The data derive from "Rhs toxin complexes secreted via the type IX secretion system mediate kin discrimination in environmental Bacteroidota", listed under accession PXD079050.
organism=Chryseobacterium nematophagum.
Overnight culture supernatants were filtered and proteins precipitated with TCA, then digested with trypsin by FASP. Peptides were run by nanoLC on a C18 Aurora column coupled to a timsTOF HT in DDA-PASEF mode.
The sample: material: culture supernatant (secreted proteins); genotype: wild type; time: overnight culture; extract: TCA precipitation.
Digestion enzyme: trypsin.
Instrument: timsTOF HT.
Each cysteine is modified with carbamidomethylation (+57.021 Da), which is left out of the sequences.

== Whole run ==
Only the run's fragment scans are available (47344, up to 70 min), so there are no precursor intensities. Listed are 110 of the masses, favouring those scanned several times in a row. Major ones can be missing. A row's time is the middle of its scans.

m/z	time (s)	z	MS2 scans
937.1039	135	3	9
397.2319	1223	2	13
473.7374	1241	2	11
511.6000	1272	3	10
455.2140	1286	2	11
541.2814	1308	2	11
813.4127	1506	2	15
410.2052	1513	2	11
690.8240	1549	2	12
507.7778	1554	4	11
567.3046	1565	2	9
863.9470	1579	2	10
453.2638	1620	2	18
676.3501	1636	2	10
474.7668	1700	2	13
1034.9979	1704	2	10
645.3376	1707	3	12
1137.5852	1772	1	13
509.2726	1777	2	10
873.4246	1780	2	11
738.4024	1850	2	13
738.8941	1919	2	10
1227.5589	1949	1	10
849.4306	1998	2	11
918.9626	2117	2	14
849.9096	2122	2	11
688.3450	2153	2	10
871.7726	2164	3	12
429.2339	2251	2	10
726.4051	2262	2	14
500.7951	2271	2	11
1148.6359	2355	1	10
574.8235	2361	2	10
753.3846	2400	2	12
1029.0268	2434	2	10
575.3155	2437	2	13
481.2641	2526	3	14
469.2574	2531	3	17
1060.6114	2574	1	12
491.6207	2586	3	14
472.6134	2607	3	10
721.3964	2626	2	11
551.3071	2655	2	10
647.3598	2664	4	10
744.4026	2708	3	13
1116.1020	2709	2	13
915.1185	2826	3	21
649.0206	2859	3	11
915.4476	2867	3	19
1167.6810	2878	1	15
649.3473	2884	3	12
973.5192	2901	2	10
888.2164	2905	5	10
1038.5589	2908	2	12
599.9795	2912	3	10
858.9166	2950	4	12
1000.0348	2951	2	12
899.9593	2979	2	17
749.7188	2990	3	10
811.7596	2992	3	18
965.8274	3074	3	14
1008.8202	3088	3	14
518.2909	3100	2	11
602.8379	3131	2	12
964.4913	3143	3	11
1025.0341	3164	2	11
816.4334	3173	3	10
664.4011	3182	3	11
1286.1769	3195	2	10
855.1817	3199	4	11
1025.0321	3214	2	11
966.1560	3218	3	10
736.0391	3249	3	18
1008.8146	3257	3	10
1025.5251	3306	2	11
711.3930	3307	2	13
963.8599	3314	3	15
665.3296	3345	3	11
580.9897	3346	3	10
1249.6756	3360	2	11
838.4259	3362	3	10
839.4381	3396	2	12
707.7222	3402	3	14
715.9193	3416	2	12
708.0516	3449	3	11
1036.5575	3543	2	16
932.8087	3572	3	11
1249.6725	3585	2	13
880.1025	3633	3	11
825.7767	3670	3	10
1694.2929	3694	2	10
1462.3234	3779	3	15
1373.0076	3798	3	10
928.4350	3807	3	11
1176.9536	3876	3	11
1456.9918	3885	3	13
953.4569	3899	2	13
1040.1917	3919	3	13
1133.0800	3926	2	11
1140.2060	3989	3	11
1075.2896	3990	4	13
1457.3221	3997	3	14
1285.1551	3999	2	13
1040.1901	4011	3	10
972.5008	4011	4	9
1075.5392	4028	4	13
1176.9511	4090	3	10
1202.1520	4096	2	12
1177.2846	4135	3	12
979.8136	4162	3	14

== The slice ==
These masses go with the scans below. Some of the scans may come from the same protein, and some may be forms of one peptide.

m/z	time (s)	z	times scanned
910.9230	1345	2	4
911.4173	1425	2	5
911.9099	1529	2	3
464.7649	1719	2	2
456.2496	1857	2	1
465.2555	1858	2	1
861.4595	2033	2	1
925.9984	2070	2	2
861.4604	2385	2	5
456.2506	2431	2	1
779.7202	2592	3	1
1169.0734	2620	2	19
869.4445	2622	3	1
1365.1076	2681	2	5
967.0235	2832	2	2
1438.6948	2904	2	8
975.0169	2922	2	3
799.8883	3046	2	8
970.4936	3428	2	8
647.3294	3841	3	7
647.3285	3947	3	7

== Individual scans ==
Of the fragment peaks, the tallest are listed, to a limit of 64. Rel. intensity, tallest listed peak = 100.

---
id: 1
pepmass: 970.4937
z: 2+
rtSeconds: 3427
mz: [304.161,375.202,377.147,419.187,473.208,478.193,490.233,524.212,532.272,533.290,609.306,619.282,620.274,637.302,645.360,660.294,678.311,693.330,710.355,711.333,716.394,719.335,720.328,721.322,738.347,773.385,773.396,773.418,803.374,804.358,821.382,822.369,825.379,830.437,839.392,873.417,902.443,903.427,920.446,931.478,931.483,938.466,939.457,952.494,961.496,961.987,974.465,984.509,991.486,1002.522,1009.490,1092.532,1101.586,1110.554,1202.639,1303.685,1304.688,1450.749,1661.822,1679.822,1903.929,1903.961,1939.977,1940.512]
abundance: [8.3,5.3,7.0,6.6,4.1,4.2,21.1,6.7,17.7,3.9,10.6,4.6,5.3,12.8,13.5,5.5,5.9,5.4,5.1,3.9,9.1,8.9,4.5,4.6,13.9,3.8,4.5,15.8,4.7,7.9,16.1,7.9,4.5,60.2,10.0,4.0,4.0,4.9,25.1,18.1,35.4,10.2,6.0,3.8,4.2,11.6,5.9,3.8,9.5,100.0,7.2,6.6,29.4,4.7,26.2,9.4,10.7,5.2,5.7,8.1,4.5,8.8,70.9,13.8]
Match: FLNDFTTVATGGAILDER (0.99)
From: GEVED domain-containing protein (D1632_15945, A0A3M7LAN5)
Peaks accounted for:
y2+: 304.161
y3+: 419.187
y4+: 532.272
y5+: 645.360
y6+: 716.394
y7+: 773.418
y8+: 830.437
y9+: 931.483
y10+: 1002.522
y11+: 1101.586
y12+: 1202.639
y13+: 1303.685
y14+: 1450.749
y16+: 1679.822
b3+: 375.202
b4+: 490.233
b5+: 637.302
b6+: 738.347
b7+: 839.392
b8+: 938.466
b9+: 1009.490
b10+: 1110.554
y10-H2O+: 984.509
y16-H2O+: 1661.822
b4-NH3+: 473.208
b5-H2O+: 619.282
b5-NH3+: 620.274
b6-H2O+: 720.328
b6-NH3+: 721.322
b7-H2O+: 821.382
b7-NH3+: 822.369
b8-H2O+: 920.446
b9-H2O+: 991.486
b10-H2O+: 1092.532
a5+: 609.306
a6+: 710.355
p-H2O++: 961.496
p-NH3++: 961.987
p+: 1939.977
int. NDF: 377.147
int. NDFT: 478.193
y13+ iso1: 1304.688

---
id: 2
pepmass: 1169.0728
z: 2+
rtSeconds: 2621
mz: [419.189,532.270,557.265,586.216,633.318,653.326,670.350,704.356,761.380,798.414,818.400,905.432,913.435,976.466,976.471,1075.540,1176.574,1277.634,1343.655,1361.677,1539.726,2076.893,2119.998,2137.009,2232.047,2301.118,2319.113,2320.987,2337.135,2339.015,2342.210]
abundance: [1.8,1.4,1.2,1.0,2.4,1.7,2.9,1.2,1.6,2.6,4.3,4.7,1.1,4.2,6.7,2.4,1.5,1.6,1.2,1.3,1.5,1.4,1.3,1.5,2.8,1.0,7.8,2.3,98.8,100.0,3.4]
Match: LSNQNLQDFTTVASGGATLDER (0.99)
From: GEVED domain-containing protein (D1632_15945, A0A3M7LAN5)
Peaks accounted for:
y3+: 419.189
y4+: 532.270
y5+: 633.318
y6+: 704.356
y7+: 761.380
y8+: 818.400
y9+: 905.432
y10+: 976.471
y11+: 1075.540
y12+: 1176.574
y13+: 1277.634
y15+: 1539.726
y20+: 2137.009
b5+: 557.265
b6+: 670.350
b7+: 798.414
b8+: 913.435
b12+: 1361.677
y20-NH3+: 2119.998
b6-NH3+: 653.326
b12-H2O+: 1343.655
p+: 2337.135

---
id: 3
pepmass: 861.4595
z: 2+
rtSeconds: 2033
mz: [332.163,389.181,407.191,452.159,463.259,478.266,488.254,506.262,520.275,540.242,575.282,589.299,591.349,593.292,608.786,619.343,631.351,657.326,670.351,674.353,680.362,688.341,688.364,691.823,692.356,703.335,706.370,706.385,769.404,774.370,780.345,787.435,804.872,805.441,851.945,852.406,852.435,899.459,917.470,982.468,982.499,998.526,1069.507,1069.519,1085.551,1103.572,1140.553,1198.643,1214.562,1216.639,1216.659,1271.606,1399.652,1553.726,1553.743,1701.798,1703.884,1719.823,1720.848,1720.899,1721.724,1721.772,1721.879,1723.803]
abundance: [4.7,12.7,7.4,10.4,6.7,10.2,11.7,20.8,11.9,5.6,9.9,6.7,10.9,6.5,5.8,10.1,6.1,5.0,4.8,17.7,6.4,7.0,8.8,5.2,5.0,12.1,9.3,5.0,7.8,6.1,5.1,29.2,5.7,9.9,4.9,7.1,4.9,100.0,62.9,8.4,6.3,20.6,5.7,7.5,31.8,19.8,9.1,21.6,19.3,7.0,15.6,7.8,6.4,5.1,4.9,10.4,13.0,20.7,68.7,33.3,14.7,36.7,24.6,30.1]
Match: GVSYVLSVPVNNTSGTK (0.90)
From: GEVED domain-containing protein (D1632_15945, A0A3M7LAN5)
Peaks accounted for:
y9+: 917.470
y11+: 1103.572
y12+: 1216.659
b4+: 407.191
b5+: 506.262
b6+: 619.343
b7+: 706.370
b8+: 805.441
y6-H2O+: 589.299
y7-H2O+: 703.335
y9-H2O+: 899.459
y10-H2O+: 998.526
y11-H2O+: 1085.551
y12-H2O+: 1198.643
b4-H2O+: 389.181
b5-H2O+: 488.254
b7-H2O+: 688.364
b8-H2O+: 787.435
a5+: 478.266
a6+: 591.349
Looks chimeric with: YCQMASGSSAGEFISK (2+, m/z 861.88): b3+ 452.159, y6+ 680.362, y11+ 1069.519, y12+ 1140.553, y14+ 1399.652

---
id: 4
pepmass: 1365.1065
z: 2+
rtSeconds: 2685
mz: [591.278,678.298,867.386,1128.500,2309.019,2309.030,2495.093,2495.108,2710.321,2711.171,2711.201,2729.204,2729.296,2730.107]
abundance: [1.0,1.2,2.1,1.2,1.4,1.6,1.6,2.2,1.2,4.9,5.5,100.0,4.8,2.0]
Match: SFADGLSSGNYTATTQNFGEVEDYR (0.90)
From: GEVED domain-containing protein (D1632_15945, A0A3M7LAN5)
Peaks accounted for:
y7+: 867.386
y9+: 1128.500
y21+: 2309.030
y23+: 2495.093
b6+: 591.278
p+: 2729.204

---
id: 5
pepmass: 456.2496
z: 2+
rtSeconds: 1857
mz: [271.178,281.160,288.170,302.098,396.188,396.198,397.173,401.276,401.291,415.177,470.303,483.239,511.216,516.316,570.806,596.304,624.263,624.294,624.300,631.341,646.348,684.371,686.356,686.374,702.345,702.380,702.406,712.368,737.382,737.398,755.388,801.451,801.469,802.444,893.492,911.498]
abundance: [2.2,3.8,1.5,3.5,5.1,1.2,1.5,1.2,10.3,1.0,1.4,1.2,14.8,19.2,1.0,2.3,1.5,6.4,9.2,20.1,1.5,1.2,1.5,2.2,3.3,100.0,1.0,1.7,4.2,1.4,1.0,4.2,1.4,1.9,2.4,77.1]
Match: [Gln->pyro-Glu]-QVANDLLR (0.99)
From: GEVED domain-containing protein (D1632_15945, A0A3M7LAN5)
Peaks accounted for:
y3+: 401.291
y4+: 516.316
b4+: 396.188
b5+: 511.216
b6+: 624.300
b7+: 737.382
y2-NH3+: 271.178
y6-NH3+: 684.371
a6+: 596.304
p+: 911.498

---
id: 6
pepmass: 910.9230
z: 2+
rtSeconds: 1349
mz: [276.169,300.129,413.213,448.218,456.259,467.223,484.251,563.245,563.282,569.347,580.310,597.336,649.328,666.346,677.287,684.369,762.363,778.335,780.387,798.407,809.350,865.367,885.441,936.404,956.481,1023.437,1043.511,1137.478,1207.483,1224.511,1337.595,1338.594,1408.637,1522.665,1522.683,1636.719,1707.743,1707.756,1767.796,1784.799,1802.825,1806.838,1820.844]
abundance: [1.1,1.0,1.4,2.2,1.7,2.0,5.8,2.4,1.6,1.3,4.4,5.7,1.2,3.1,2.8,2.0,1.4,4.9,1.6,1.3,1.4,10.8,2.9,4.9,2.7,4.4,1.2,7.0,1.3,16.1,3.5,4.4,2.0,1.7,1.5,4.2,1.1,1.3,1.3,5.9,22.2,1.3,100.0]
Match: LANNALSNSASTNDGDTR (0.99)
From: GEVED domain-containing protein (D1632_15945, A0A3M7LAN5)
Peaks accounted for:
y2+: 276.169
y4+: 448.218
y5+: 563.245
y6+: 677.287
y7+: 778.335
y8+: 865.367
y9+: 936.404
y10+: 1023.437
y11+: 1137.478
y12+: 1224.511
y13+: 1337.595
y14+: 1408.637
y15+: 1522.665
y16+: 1636.719
y17+: 1707.756
b4+: 413.213
b5+: 484.251
b6+: 597.336
b7+: 684.369
b8+: 798.407
b9+: 885.441
b10+: 956.481
b11+: 1043.511
y12-NH3+: 1207.483
b5-NH3+: 467.223
b6-NH3+: 580.310
a5+: 456.259
p+: 1820.844
int. ANN: 300.129
y13+ iso1: 1338.594

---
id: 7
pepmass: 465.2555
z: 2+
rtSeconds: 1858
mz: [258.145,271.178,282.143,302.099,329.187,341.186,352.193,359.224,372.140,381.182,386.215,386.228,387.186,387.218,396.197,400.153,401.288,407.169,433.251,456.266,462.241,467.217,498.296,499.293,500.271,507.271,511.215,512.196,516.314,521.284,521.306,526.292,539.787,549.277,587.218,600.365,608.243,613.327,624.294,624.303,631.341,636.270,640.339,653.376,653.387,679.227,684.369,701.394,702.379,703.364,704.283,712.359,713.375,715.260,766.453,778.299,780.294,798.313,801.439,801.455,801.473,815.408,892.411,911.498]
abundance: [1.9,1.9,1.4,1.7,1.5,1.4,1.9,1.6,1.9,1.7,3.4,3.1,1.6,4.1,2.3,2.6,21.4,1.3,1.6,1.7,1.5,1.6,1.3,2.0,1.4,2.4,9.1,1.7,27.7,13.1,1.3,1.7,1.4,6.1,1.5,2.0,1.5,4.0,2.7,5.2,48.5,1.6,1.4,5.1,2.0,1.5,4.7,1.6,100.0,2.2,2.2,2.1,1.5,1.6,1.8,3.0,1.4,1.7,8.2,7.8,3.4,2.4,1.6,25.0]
Match: QVAN[Deamidated]DLLR (0.99)
From: GEVED domain-containing protein (D1632_15945, A0A3M7LAN5)
Peaks accounted for:
y3+: 401.288
y4+: 516.314
y5+: 631.341
y6+: 702.379
y7+: 801.439
y4-NH3+: 499.293
y5-H2O+: 613.327
y6-H2O+: 684.369
b3-NH3+: 282.143
b5-H2O+: 511.215
b5-NH3+: 512.196
b6-H2O+: 624.303
a3+: 271.178
int. AN[Deamidated]D: 302.099

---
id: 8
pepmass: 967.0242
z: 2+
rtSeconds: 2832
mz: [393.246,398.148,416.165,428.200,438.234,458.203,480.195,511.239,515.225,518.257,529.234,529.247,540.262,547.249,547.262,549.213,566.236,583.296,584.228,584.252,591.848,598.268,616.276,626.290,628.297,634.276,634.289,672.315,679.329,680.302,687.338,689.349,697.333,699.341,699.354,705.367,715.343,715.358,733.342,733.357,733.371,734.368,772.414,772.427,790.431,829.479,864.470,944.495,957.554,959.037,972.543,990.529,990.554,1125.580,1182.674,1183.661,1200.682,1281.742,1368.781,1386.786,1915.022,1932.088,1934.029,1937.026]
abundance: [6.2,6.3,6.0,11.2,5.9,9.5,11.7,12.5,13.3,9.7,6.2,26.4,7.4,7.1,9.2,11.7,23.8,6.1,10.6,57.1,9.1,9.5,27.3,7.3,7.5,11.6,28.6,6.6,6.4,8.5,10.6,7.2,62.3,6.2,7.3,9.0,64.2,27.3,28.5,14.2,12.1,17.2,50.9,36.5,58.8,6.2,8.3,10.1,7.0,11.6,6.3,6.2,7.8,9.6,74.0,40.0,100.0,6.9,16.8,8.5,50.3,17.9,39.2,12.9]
Match: GMASSISVPISIPSSLTGTK (0.90)
From: GEVED domain-containing protein (D1632_15945, A0A3M7LAN5)
Peaks accounted for:
y8+: 790.431
y10+: 990.554
y12+: 1200.682
y14+: 1386.786
b6+: 547.249
b7+: 634.289
b8+: 733.357
y8-H2O+: 772.414
y10-H2O+: 972.543
y12-H2O+: 1182.674
y12-NH3+: 1183.661
y12-H2O++: 591.848
y13-H2O+: 1281.742
y14-H2O+: 1368.781
y18-NH3++: 864.470
b5-H2O+: 416.165
b6-H2O+: 529.247
b7-H2O+: 616.276
b8-H2O+: 715.343
b12-H2O+: 1125.580

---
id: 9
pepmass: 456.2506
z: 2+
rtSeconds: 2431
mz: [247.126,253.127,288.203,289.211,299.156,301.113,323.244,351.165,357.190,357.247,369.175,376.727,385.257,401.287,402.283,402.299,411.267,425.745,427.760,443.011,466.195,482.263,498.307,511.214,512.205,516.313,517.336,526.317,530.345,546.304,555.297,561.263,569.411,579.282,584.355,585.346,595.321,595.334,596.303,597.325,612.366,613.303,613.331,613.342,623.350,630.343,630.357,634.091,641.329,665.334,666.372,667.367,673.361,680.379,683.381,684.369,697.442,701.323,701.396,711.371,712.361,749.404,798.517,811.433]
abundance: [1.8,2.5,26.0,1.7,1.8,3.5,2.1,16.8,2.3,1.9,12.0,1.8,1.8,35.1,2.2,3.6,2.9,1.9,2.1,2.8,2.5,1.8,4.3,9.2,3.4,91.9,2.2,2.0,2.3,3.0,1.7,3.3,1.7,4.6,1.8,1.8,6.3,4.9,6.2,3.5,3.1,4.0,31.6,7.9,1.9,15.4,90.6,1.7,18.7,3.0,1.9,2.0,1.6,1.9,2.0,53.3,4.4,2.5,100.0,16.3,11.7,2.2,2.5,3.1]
Same precursor as scan 5, but 10 min later. The peaks in common include scan 5's b5+, y3+ and y4+.
Match: [Gln->pyro-Glu]-QVANDLLR (0.99)
From: GEVED domain-containing protein (D1632_15945, A0A3M7LAN5)
Peaks accounted for:
y2+: 288.203
y3+: 401.287
y4+: 516.313
y5+: 630.357
y6+: 701.396
b5+: 511.214
y4-H2O+: 498.307
y5-NH3+: 613.331
y6-H2O+: 683.381
y6-NH3+: 684.369
int. AND: 301.113

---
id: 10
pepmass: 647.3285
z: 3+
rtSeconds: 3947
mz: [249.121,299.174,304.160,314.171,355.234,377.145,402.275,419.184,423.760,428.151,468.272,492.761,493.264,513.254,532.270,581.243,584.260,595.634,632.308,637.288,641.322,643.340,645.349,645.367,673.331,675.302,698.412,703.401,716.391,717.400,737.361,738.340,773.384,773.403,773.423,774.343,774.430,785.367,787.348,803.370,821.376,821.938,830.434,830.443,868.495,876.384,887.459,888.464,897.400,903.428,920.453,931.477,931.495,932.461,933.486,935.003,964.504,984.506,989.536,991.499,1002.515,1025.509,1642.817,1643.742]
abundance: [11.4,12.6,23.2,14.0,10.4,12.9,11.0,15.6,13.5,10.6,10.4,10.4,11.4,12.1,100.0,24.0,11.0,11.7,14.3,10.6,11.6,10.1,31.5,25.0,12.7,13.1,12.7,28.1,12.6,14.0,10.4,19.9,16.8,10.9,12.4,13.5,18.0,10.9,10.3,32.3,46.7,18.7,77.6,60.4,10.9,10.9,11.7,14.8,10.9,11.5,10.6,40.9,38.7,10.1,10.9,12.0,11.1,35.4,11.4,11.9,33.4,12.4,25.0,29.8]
Same neutral mass as scan 1, in a different charge state, but 9 min later. Recurring here: scan 1's y3+, y4+, y5+, y6+, y7+, y8+, y9+ and y10+.
Match: FLNDFTTVATGGAILDER (0.99)
From: GEVED domain-containing protein (D1632_15945, A0A3M7LAN5)
Peaks accounted for:
y2+: 304.160
y3+: 419.184
y4+: 532.270
y5+: 645.349
y6+: 716.391
y7+: 773.423
y8+: 830.434
y9+: 931.477
y10+: 1002.515
b5+: 637.288
b6+: 738.340
y5-H2O++: 314.171
y10-H2O+: 984.506
y10-H2O++: 492.761
y13-H2O++: 643.340
b7-H2O+: 821.376
b8-H2O+: 920.453
b9-H2O+: 991.499
p-H2O+++: 641.322
int. FT: 249.121
int. GAIL: 355.234
int. NDF: 377.145
y10-H2O++ iso1: 493.264

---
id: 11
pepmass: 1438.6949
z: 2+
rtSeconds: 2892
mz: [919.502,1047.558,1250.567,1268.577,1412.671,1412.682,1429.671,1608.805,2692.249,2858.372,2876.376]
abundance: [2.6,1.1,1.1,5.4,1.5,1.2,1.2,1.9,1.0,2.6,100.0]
Match: IATNTAYDFGDVPVSYDQPTGALYAAR (0.30); else LATNTAYDFGDVPVSYDQPTGALYAAR (0.30)
From: GEVED domain-containing protein (D1632_15945, A0A3M7LAN5), if the peptide is right
Fragments explained for the leading candidate:
y9+: 919.502
y10+: 1047.558
y13+: 1412.682
y15+: 1608.805
y25+: 2692.249
b12+: 1268.577
b12-H2O+: 1250.567
p-H2O++: 1429.671
p+: 2876.376

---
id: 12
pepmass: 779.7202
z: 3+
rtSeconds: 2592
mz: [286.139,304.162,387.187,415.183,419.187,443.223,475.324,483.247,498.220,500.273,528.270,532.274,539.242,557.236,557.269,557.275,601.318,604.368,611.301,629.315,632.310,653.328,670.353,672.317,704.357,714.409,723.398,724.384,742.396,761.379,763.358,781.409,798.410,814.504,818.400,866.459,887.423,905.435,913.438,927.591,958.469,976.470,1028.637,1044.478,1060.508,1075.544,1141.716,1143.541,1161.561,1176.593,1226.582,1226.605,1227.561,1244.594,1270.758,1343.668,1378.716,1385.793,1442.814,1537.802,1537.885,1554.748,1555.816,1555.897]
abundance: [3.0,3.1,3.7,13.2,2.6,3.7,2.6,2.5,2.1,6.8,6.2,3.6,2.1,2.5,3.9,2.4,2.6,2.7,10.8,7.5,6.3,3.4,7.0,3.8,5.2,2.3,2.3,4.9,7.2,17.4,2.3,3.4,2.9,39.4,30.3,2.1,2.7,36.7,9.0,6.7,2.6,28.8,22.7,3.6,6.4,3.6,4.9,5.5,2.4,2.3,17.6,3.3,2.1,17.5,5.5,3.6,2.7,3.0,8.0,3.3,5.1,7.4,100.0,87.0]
The same neutral mass as scan 2, at another charge and at about the same time. The peaks in common include that scan's y4+, y6+, y7+, y8+, y9+, y10+, y11+ and y12+.
Match: LSNQNLQDFTTVASGGATLDER (0.99)
From: GEVED domain-containing protein (D1632_15945, A0A3M7LAN5)
Peaks accounted for:
y2+: 304.162
y3+: 419.187
y4+: 532.274
y6+: 704.357
y7+: 761.379
y8+: 818.400
y9+: 905.435
y10+: 976.470
y11+: 1075.544
y12+: 1176.593
b4+: 443.223
b5+: 557.269
b6+: 670.353
b7+: 798.410
b8+: 913.438
b9+: 1060.508
b10+: 1161.561
y9-H2O+: 887.423
b6-NH3+: 653.328
b10-H2O+: 1143.541
b11-H2O+: 1244.594
b12-H2O+: 1343.668
Looks chimeric with: IGDEITLPLESIKK (2+, m/z 778.45): b3+ 286.139, b4+ 415.183, y4+ 475.324, b5+ 528.270, y5+ 604.368, b6+ 629.315, b7+ 742.396, y7+ 814.504, y8+ 927.591, y9+ 1028.637, y10+ 1141.716, y11+ 1270.758, y12+ 1385.793, y13+ 1442.814

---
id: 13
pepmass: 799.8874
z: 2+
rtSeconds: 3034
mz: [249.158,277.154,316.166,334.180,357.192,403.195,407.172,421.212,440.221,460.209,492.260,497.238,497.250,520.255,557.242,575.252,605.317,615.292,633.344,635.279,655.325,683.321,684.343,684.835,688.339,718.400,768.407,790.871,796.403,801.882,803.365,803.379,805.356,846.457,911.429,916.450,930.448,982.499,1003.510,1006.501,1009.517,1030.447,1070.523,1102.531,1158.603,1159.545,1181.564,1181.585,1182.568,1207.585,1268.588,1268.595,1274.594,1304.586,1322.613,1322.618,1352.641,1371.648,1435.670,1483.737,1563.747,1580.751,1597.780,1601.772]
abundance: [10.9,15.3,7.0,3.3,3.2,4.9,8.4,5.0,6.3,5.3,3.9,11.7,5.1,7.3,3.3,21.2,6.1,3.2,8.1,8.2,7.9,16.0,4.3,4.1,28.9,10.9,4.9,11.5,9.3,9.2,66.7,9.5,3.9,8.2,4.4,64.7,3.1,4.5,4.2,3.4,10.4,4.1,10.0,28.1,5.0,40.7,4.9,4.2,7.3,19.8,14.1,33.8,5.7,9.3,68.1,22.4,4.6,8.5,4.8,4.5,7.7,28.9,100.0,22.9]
Match: YLYGWIDLNNDGR (0.50); else YLYGWLDLNNDGR (0.50)
From: GEVED domain-containing protein (D1632_15945, A0A3M7LAN5)
Fragments explained for the leading candidate:
y5+: 575.252
y6+: 688.339
y7+: 803.365
y8+: 916.450
y9+: 1102.531
y10+: 1159.545
y11+: 1322.613
b2+: 277.154
b3+: 440.221
b4+: 497.238
b5+: 683.321
b6+: 796.403
b7+: 911.429
y5-H2O+: 557.242
y11-H2O+: 1304.586
b8-H2O+: 1006.501
a2+: 249.158
a5+: 655.325
a6+: 768.407
p-H2O++: 790.871
int. GWI: 357.192
int. YGW: 407.172
int. LYGW: 520.255

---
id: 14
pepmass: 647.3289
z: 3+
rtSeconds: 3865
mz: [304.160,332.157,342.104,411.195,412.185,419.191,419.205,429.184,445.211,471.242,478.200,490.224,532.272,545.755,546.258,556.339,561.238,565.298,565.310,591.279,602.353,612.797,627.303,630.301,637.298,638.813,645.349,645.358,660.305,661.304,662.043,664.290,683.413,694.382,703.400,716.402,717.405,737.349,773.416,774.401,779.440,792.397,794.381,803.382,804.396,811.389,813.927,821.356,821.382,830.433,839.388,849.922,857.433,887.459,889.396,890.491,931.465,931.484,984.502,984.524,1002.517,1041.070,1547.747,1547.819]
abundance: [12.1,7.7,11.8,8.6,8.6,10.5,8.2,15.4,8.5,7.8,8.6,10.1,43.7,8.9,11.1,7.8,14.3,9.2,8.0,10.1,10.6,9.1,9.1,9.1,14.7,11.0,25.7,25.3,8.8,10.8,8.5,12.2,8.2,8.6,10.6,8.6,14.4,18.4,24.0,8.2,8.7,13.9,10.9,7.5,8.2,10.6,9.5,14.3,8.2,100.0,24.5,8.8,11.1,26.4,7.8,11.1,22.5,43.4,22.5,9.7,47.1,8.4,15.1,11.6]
The same precursor as scan 10. Shared peaks include that scan's y3+, y4+, y5+, y6+, y7+, y8+, y9+ and y10+.
Match: FLNDFTTVATGGAILDER (0.99)
From: GEVED domain-containing protein (D1632_15945, A0A3M7LAN5)
Peaks accounted for:
y2+: 304.160
y3+: 419.191
y4+: 532.272
y5+: 645.358
y6+: 716.402
y7+: 773.416
y8+: 830.433
y9+: 931.484
y10+: 1002.517
b4+: 490.224
b5+: 637.298
b7+: 839.388
y10-H2O+: 984.502
y15-H2O+: 1547.747
y15-H2O++: 774.401
b7-H2O+: 821.382
int. ILDE: 471.242

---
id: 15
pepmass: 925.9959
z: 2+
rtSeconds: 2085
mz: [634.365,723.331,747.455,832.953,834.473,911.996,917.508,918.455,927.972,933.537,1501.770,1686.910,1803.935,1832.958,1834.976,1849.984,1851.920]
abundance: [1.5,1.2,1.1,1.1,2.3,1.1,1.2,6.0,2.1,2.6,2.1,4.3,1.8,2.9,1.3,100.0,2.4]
Match: KGVSYVLSVPVNN[Deamidated]TSGTK (0.25); else KGVSYVLSVPVN[Deamidated]NTSGTK (0.20)
From: GEVED domain-containing protein (D1632_15945, A0A3M7LAN5), if the peptide is right
Fragments explained for the leading candidate:
y9+: 918.455
b6+: 634.365
b7+: 747.455
b8+: 834.473
b9+: 933.537

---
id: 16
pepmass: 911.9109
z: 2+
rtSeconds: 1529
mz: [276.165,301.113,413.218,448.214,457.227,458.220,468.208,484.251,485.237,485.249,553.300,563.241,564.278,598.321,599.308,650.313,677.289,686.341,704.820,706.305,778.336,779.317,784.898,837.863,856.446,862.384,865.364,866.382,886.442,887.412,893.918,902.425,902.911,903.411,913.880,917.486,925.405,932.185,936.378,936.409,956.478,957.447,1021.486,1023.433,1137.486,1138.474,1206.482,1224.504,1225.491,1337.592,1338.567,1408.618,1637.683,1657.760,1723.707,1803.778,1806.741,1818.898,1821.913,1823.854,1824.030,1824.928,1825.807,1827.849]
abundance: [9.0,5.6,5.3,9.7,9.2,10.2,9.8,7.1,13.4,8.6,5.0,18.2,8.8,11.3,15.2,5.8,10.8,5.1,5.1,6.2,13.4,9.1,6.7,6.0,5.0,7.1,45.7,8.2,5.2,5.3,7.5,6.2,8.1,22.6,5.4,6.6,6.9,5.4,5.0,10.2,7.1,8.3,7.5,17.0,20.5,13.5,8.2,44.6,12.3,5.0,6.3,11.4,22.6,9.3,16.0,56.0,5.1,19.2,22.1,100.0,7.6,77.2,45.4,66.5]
Match: LAN[Deamidated]NALSNSASTNDGDTR with an M+1 precursor (0.50); else LANN[Deamidated]ALSNSASTNDGDTR with an M+1 precursor (0.25); else LAN[Deamidated]N[Deamidated]ALSNSASTNDGDTR (0.10)
From: GEVED domain-containing protein (D1632_15945, A0A3M7LAN5)
Fragments explained for the leading candidate:
y2+: 276.165
y4+: 448.214
y5+: 563.241
y6+: 677.289
y7+: 778.336
y8+: 865.364
y9+: 936.409
y10+: 1023.433
y11+: 1137.486
y12+: 1224.504
y13+: 1337.592
y14+: 1408.618
y14++: 704.820
y16+: 1637.683
b5+: 485.237
b6+: 598.321
b9+: 886.442
b10+: 957.447
y12-H2O+: 1206.482
b5-NH3+: 468.208
p-H2O++: 902.425
p-NH3++: 902.911
int. AN[Deamidated]N: 301.113
p-NH3++ iso1: 903.411

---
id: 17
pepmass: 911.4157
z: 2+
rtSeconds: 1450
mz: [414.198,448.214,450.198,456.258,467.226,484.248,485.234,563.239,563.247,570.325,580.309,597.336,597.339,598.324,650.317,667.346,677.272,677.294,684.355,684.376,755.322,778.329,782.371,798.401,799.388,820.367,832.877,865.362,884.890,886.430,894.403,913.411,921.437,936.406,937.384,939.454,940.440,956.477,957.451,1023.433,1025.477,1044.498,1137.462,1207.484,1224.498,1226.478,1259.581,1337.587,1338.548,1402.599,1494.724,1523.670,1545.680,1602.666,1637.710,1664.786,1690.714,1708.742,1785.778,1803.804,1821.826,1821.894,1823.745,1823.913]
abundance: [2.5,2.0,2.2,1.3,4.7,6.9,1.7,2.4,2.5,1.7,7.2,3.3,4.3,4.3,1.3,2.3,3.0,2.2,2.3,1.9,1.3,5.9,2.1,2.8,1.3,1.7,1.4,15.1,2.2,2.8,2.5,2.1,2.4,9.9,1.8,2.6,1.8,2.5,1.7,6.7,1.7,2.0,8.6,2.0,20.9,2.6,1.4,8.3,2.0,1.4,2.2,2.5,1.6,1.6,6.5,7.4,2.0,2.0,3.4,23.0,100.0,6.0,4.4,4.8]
Against scan 6, the neutral mass is about 0.99 Da heavier. Shared peaks include scan 6's y6+, y7+, y8+, y9+, y10+, y11+, y12+ and y13+. Shifted by that mass: scan 6's b4+ to 414.198, b5+ to 485.234, b6+ to 598.324, b8+ to 799.388, b9+ to 886.430.
Match: LANN[Deamidated]ALSNSASTNDGDTR (0.70); else LAN[Deamidated]NALSNSASTNDGDTR (0.30)
From: GEVED domain-containing protein (D1632_15945, A0A3M7LAN5)
Fragments explained for the leading candidate:
y4+: 448.214
y5+: 563.239
y6+: 677.294
y7+: 778.329
y8+: 865.362
y9+: 936.406
y10+: 1023.433
y11+: 1137.462
y12+: 1224.498
y13+: 1337.587
y15+: 1523.670
y16+: 1637.710
y17+: 1708.742
b4+: 414.198
b5+: 485.234
b6+: 598.324
b8+: 799.388
b9+: 886.430
b10+: 957.451
b11+: 1044.498
b13+: 1259.581
y12-NH3+: 1207.484
y17-H2O+: 1690.714
b5-H2O+: 467.226
b6-H2O+: 580.309
b7-H2O+: 667.346
b8-NH3+: 782.371
b10-H2O+: 939.454
b10-NH3+: 940.440
a6+: 570.325
p+: 1821.826

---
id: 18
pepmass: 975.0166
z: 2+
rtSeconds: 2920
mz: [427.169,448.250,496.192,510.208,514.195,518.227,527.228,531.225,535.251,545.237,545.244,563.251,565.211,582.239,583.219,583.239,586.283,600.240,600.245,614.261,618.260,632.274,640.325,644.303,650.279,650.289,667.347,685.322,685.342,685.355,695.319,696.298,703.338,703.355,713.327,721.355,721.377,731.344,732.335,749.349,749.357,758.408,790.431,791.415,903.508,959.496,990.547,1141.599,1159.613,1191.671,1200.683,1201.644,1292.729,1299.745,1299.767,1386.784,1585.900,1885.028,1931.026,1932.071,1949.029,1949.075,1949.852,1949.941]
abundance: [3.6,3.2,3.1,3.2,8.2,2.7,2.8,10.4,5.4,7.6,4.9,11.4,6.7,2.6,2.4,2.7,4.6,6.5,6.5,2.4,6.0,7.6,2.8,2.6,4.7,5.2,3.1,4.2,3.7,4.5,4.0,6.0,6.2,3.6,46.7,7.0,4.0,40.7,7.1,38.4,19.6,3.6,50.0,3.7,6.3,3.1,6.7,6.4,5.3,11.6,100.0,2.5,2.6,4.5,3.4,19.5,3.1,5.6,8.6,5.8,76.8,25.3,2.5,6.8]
Compared with scan 8, the neutral mass is about 15.98 Da heavier. Recurring here: scan 8's y8+, y10+, y12+ and y14+. Moved by the same mass: that scan's b7+ to 650.279, b8+ to 749.349.
Match: GM[Oxidation]ASSISVPISIPSSLTGTK (0.90)
From: GEVED domain-containing protein (D1632_15945, A0A3M7LAN5)
Peaks accounted for:
y8+: 790.431
y9+: 903.508
y10+: 990.547
y12+: 1200.683
y13+: 1299.745
y14+: 1386.784
b6+: 563.251
b7+: 650.279
b8+: 749.349
b10+: 959.496
b12+: 1159.613
b6-H2O+: 545.237
b7-CH4SO+: 586.283
b7-H2O+: 632.274
b8-CH4SO+: 685.355
b8-H2O+: 731.344
b12-H2O+: 1141.599
a6+: 535.251
a8+: 721.355
p+: 1949.029
Looks chimeric with: ISLTNQTPGTVLYISVSR (2+, m/z 975.04): y4+ 448.250, b7+ 758.408, y11+ 1191.671, y12+ 1292.729

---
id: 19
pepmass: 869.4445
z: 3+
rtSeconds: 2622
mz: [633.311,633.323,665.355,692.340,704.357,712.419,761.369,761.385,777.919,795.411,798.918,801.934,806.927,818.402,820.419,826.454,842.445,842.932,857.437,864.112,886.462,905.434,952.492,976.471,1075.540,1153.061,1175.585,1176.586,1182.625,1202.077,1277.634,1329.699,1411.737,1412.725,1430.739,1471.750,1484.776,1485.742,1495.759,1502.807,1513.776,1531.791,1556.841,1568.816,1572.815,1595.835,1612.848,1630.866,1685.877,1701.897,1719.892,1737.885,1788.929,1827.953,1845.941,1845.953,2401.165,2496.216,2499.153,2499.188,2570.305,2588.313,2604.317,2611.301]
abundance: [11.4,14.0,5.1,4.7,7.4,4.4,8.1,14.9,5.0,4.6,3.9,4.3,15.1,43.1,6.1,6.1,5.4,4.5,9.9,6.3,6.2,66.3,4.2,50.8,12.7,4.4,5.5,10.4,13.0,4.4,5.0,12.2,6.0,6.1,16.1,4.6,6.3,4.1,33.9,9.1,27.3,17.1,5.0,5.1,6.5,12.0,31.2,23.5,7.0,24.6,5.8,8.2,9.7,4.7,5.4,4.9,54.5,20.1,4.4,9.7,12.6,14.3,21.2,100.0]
Against scan 12, this peptide measures about 269.17 Da heavier. Recurring here: scan 12's y6+, y7+, y8+, y9+, y10+, y11+ and y12+. Shifted by that mass: scan 12's b5+ to 826.454 (b7+ here), b8+ to 1182.625 (b10+ here), b9+ to 1329.699 (b11+ here), b10+ to 1430.739 (b12+ here).
Match: LRLSNQNLQDFTTVASGGATLDER (0.99)
From: GEVED domain-containing protein (D1632_15945, A0A3M7LAN5)
Peaks accounted for:
y5+: 633.323
y6+: 704.357
y7+: 761.385
y8+: 818.402
y9+: 905.434
y10+: 976.471
y11+: 1075.540
y12+: 1176.586
y13+: 1277.634
b6+: 712.419
b7+: 826.454
b10+: 1182.625
b11+: 1329.699
b11++: 665.355
b12+: 1430.739
b13+: 1531.791
b14+: 1630.866
b15+: 1701.897
b16+: 1788.929
b17+: 1845.941
y15-H2O++: 761.369
b12-H2O+: 1412.725
b13-H2O+: 1513.776
b14-H2O+: 1612.848
b14-H2O++: 806.927
b15-H2O++: 842.445
b15-NH3++: 842.932
b16-NH3++: 886.462
b17-H2O+: 1827.953

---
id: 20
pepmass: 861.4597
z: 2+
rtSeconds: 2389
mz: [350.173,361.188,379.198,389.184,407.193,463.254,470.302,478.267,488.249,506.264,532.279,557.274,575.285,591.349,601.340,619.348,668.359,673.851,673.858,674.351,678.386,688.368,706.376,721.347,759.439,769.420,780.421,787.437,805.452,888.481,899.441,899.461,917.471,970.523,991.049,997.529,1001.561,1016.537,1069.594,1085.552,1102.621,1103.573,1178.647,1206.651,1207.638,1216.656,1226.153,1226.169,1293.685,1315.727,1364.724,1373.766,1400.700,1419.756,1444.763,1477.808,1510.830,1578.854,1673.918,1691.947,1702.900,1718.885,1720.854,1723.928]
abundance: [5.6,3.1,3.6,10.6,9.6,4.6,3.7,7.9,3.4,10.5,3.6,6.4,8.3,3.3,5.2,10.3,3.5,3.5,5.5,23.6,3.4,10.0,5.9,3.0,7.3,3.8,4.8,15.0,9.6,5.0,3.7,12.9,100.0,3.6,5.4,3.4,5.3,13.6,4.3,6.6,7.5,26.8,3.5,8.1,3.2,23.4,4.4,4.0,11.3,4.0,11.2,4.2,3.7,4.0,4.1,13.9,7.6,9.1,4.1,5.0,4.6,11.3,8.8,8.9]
Same precursor as scan 3, but 6 min later. The peaks in common include scan 3's b4+, b5+, b6+, b7+, b8+, y9+, y11+ and y12+.
Match: GVSYVLSVPVNNTSGTK (0.90)
From: GEVED domain-containing protein (D1632_15945, A0A3M7LAN5)
Peaks accounted for:
y7+: 721.347
y9+: 917.471
y10+: 1016.537
y11+: 1103.573
y12+: 1216.656
y13+: 1315.727
b4+: 407.193
b5+: 506.264
b6+: 619.348
b7+: 706.376
b8+: 805.452
b10+: 1001.561
y9-H2O+: 899.461
y11-H2O+: 1085.552
b4-H2O+: 389.184
b5-H2O+: 488.249
b6-H2O+: 601.340
b7-H2O+: 688.368
b8-H2O+: 787.437
b14-NH3+: 1400.700
a4+: 379.198
a5+: 478.267
a6+: 591.349
a7+: 678.386
int. VSY: 350.173
int. SYVL: 463.254
Looks chimeric with: KIIDESGLNVHSAITLEEAANKVK (3+, m/z 860.48): y7+ 759.439, y8+ 888.481, b9+ 970.523, b10+ 1069.594, b11+ 1206.651, b12+ 1293.685, b13+ 1364.724, y13+ 1373.766, b14+ 1477.808, y14+ 1510.830, b15+ 1578.854, b16+ 1691.947, y16+ 1723.928

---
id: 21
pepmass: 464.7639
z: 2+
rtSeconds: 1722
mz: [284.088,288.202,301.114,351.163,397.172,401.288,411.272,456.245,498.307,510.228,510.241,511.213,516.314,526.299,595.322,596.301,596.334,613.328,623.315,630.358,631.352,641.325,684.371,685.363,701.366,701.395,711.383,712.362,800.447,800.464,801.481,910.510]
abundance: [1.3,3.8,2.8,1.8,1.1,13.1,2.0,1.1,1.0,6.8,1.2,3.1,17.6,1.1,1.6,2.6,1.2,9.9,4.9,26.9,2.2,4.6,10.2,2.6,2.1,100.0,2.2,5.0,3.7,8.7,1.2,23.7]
Against scan 7, this peptide measures about 0.98 Da lighter. Recurring here: scan 7's y3+ and y4+. Shifted by that mass: that scan's y5+ to 630.358, y6+ to 701.395, y7+ to 800.464.
Match: QVANDLLR (0.99)
From: GEVED domain-containing protein (D1632_15945, A0A3M7LAN5)
Peaks accounted for:
y2+: 288.202
y3+: 401.288
y4+: 516.314
y5+: 630.358
y6+: 701.395
y7+: 800.464
b6+: 641.325
y4-H2O+: 498.307
y5-NH3+: 613.328
y6-NH3+: 684.371
b5-H2O+: 510.228
b5-NH3+: 511.213
b6-H2O+: 623.315
int. AND: 301.114
int. NDLL: 456.245

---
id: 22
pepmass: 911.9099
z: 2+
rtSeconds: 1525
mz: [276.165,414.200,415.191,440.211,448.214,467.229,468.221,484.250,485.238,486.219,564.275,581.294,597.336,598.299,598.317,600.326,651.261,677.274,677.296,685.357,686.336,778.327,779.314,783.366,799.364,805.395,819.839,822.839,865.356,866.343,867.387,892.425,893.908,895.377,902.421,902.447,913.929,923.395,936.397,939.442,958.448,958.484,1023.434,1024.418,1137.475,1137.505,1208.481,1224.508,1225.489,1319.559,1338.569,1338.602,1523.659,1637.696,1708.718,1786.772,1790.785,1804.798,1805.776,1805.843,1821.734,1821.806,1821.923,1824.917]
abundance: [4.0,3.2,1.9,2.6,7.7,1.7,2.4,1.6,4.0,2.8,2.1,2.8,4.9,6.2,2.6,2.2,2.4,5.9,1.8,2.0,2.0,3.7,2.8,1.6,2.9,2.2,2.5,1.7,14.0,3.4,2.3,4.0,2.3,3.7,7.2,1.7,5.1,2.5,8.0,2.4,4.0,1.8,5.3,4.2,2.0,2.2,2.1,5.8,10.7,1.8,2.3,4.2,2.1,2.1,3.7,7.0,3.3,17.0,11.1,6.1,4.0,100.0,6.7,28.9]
Relative to scan 6, the neutral mass is about 1.97 Da heavier. Shared peaks include scan 6's y2+, y4+, y6+, y7+, y8+, y9+ and y10+. Moved by the same mass: that scan's b10+ to 958.448.
Match: LAN[Deamidated]NALSN[Deamidated]SASTNDGDTR (0.60); else LANN[Deamidated]ALSN[Deamidated]SASTNDGDTR (0.20); else LAN[Deamidated]NALSNSASTNDGDTR with an M+1 precursor (0.10)
From: GEVED domain-containing protein (D1632_15945, A0A3M7LAN5)
Fragments explained for the leading candidate:
y2+: 276.165
y4+: 448.214
y6+: 677.274
y7+: 778.327
y8+: 865.356
y9+: 936.397
y10+: 1023.434
y12+: 1225.489
y13+: 1338.569
y15+: 1523.659
y16++: 819.839
b4+: 414.200
b5+: 485.238
b6+: 598.317
b7+: 685.357
b10+: 958.448
y12-NH3+: 1208.481
b5-H2O+: 467.229
b6-NH3+: 581.294
b8-NH3+: 783.366

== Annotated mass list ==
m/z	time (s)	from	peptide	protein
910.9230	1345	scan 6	LANNALSNSASTNDGDTR	GEVED domain-containing protein (A0A3M7LAN5)
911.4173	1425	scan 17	LANN[Deamidated]ALSNSASTNDGDTR (site uncertain)	GEVED domain-containing protein (A0A3M7LAN5)
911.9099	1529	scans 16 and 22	LAN[Deamidated]NALSN[Deamidated]SASTNDGDTR (modification uncertain)	GEVED domain-containing protein (A0A3M7LAN5)
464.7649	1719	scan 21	QVANDLLR	GEVED domain-containing protein (A0A3M7LAN5)
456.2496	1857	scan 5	[Gln->pyro-Glu]-QVANDLLR	GEVED domain-containing protein (A0A3M7LAN5)
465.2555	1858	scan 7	QVAN[Deamidated]DLLR	GEVED domain-containing protein (A0A3M7LAN5)
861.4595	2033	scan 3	GVSYVLSVPVNNTSGTK	GEVED domain-containing protein (A0A3M7LAN5)
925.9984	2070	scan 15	KGVSYVLSVPVNN[Deamidated]TSGTK (only a guess)	GEVED domain-containing protein (A0A3M7LAN5), if the peptide is right
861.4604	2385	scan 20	GVSYVLSVPVNNTSGTK	GEVED domain-containing protein (A0A3M7LAN5)
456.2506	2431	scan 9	[Gln->pyro-Glu]-QVANDLLR	GEVED domain-containing protein (A0A3M7LAN5)
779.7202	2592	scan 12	LSNQNLQDFTTVASGGATLDER	GEVED domain-containing protein (A0A3M7LAN5)
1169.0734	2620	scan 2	LSNQNLQDFTTVASGGATLDER	GEVED domain-containing protein (A0A3M7LAN5)
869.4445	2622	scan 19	LRLSNQNLQDFTTVASGGATLDER	GEVED domain-containing protein (A0A3M7LAN5)
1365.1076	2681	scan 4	SFADGLSSGNYTATTQNFGEVEDYR	GEVED domain-containing protein (A0A3M7LAN5)
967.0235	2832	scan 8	GMASSISVPISIPSSLTGTK	GEVED domain-containing protein (A0A3M7LAN5)
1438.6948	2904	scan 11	IATNTAYDFGDVPVSYDQPTGALYAAR (only a guess)	GEVED domain-containing protein (A0A3M7LAN5), if the peptide is right
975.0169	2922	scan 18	GM[Oxidation]ASSISVPISIPSSLTGTK	GEVED domain-containing protein (A0A3M7LAN5)
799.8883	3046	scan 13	YLYGWIDLNNDGR (I or L uncertain)	GEVED domain-containing protein (A0A3M7LAN5)
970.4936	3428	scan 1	FLNDFTTVATGGAILDER	GEVED domain-containing protein (A0A3M7LAN5)
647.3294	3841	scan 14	FLNDFTTVATGGAILDER	GEVED domain-containing protein (A0A3M7LAN5)
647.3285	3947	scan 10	FLNDFTTVATGGAILDER	GEVED domain-containing protein (A0A3M7LAN5)

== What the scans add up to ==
- Scans 1, 2, 3, 4, 5, 6, 7, 8, 9, 10, 12, 13, 14, 16, 17, 18, 19, 20, 21 and 22: 9 peptides of GEVED domain-containing protein (D1632_15945, A0A3M7LAN5). These scans cover residues 732-748, 809-826, 935-967, 1009-1032, 1086-1093 and 1209-1251 of its 3014 residues. Scans 11 and 15 may belong here too.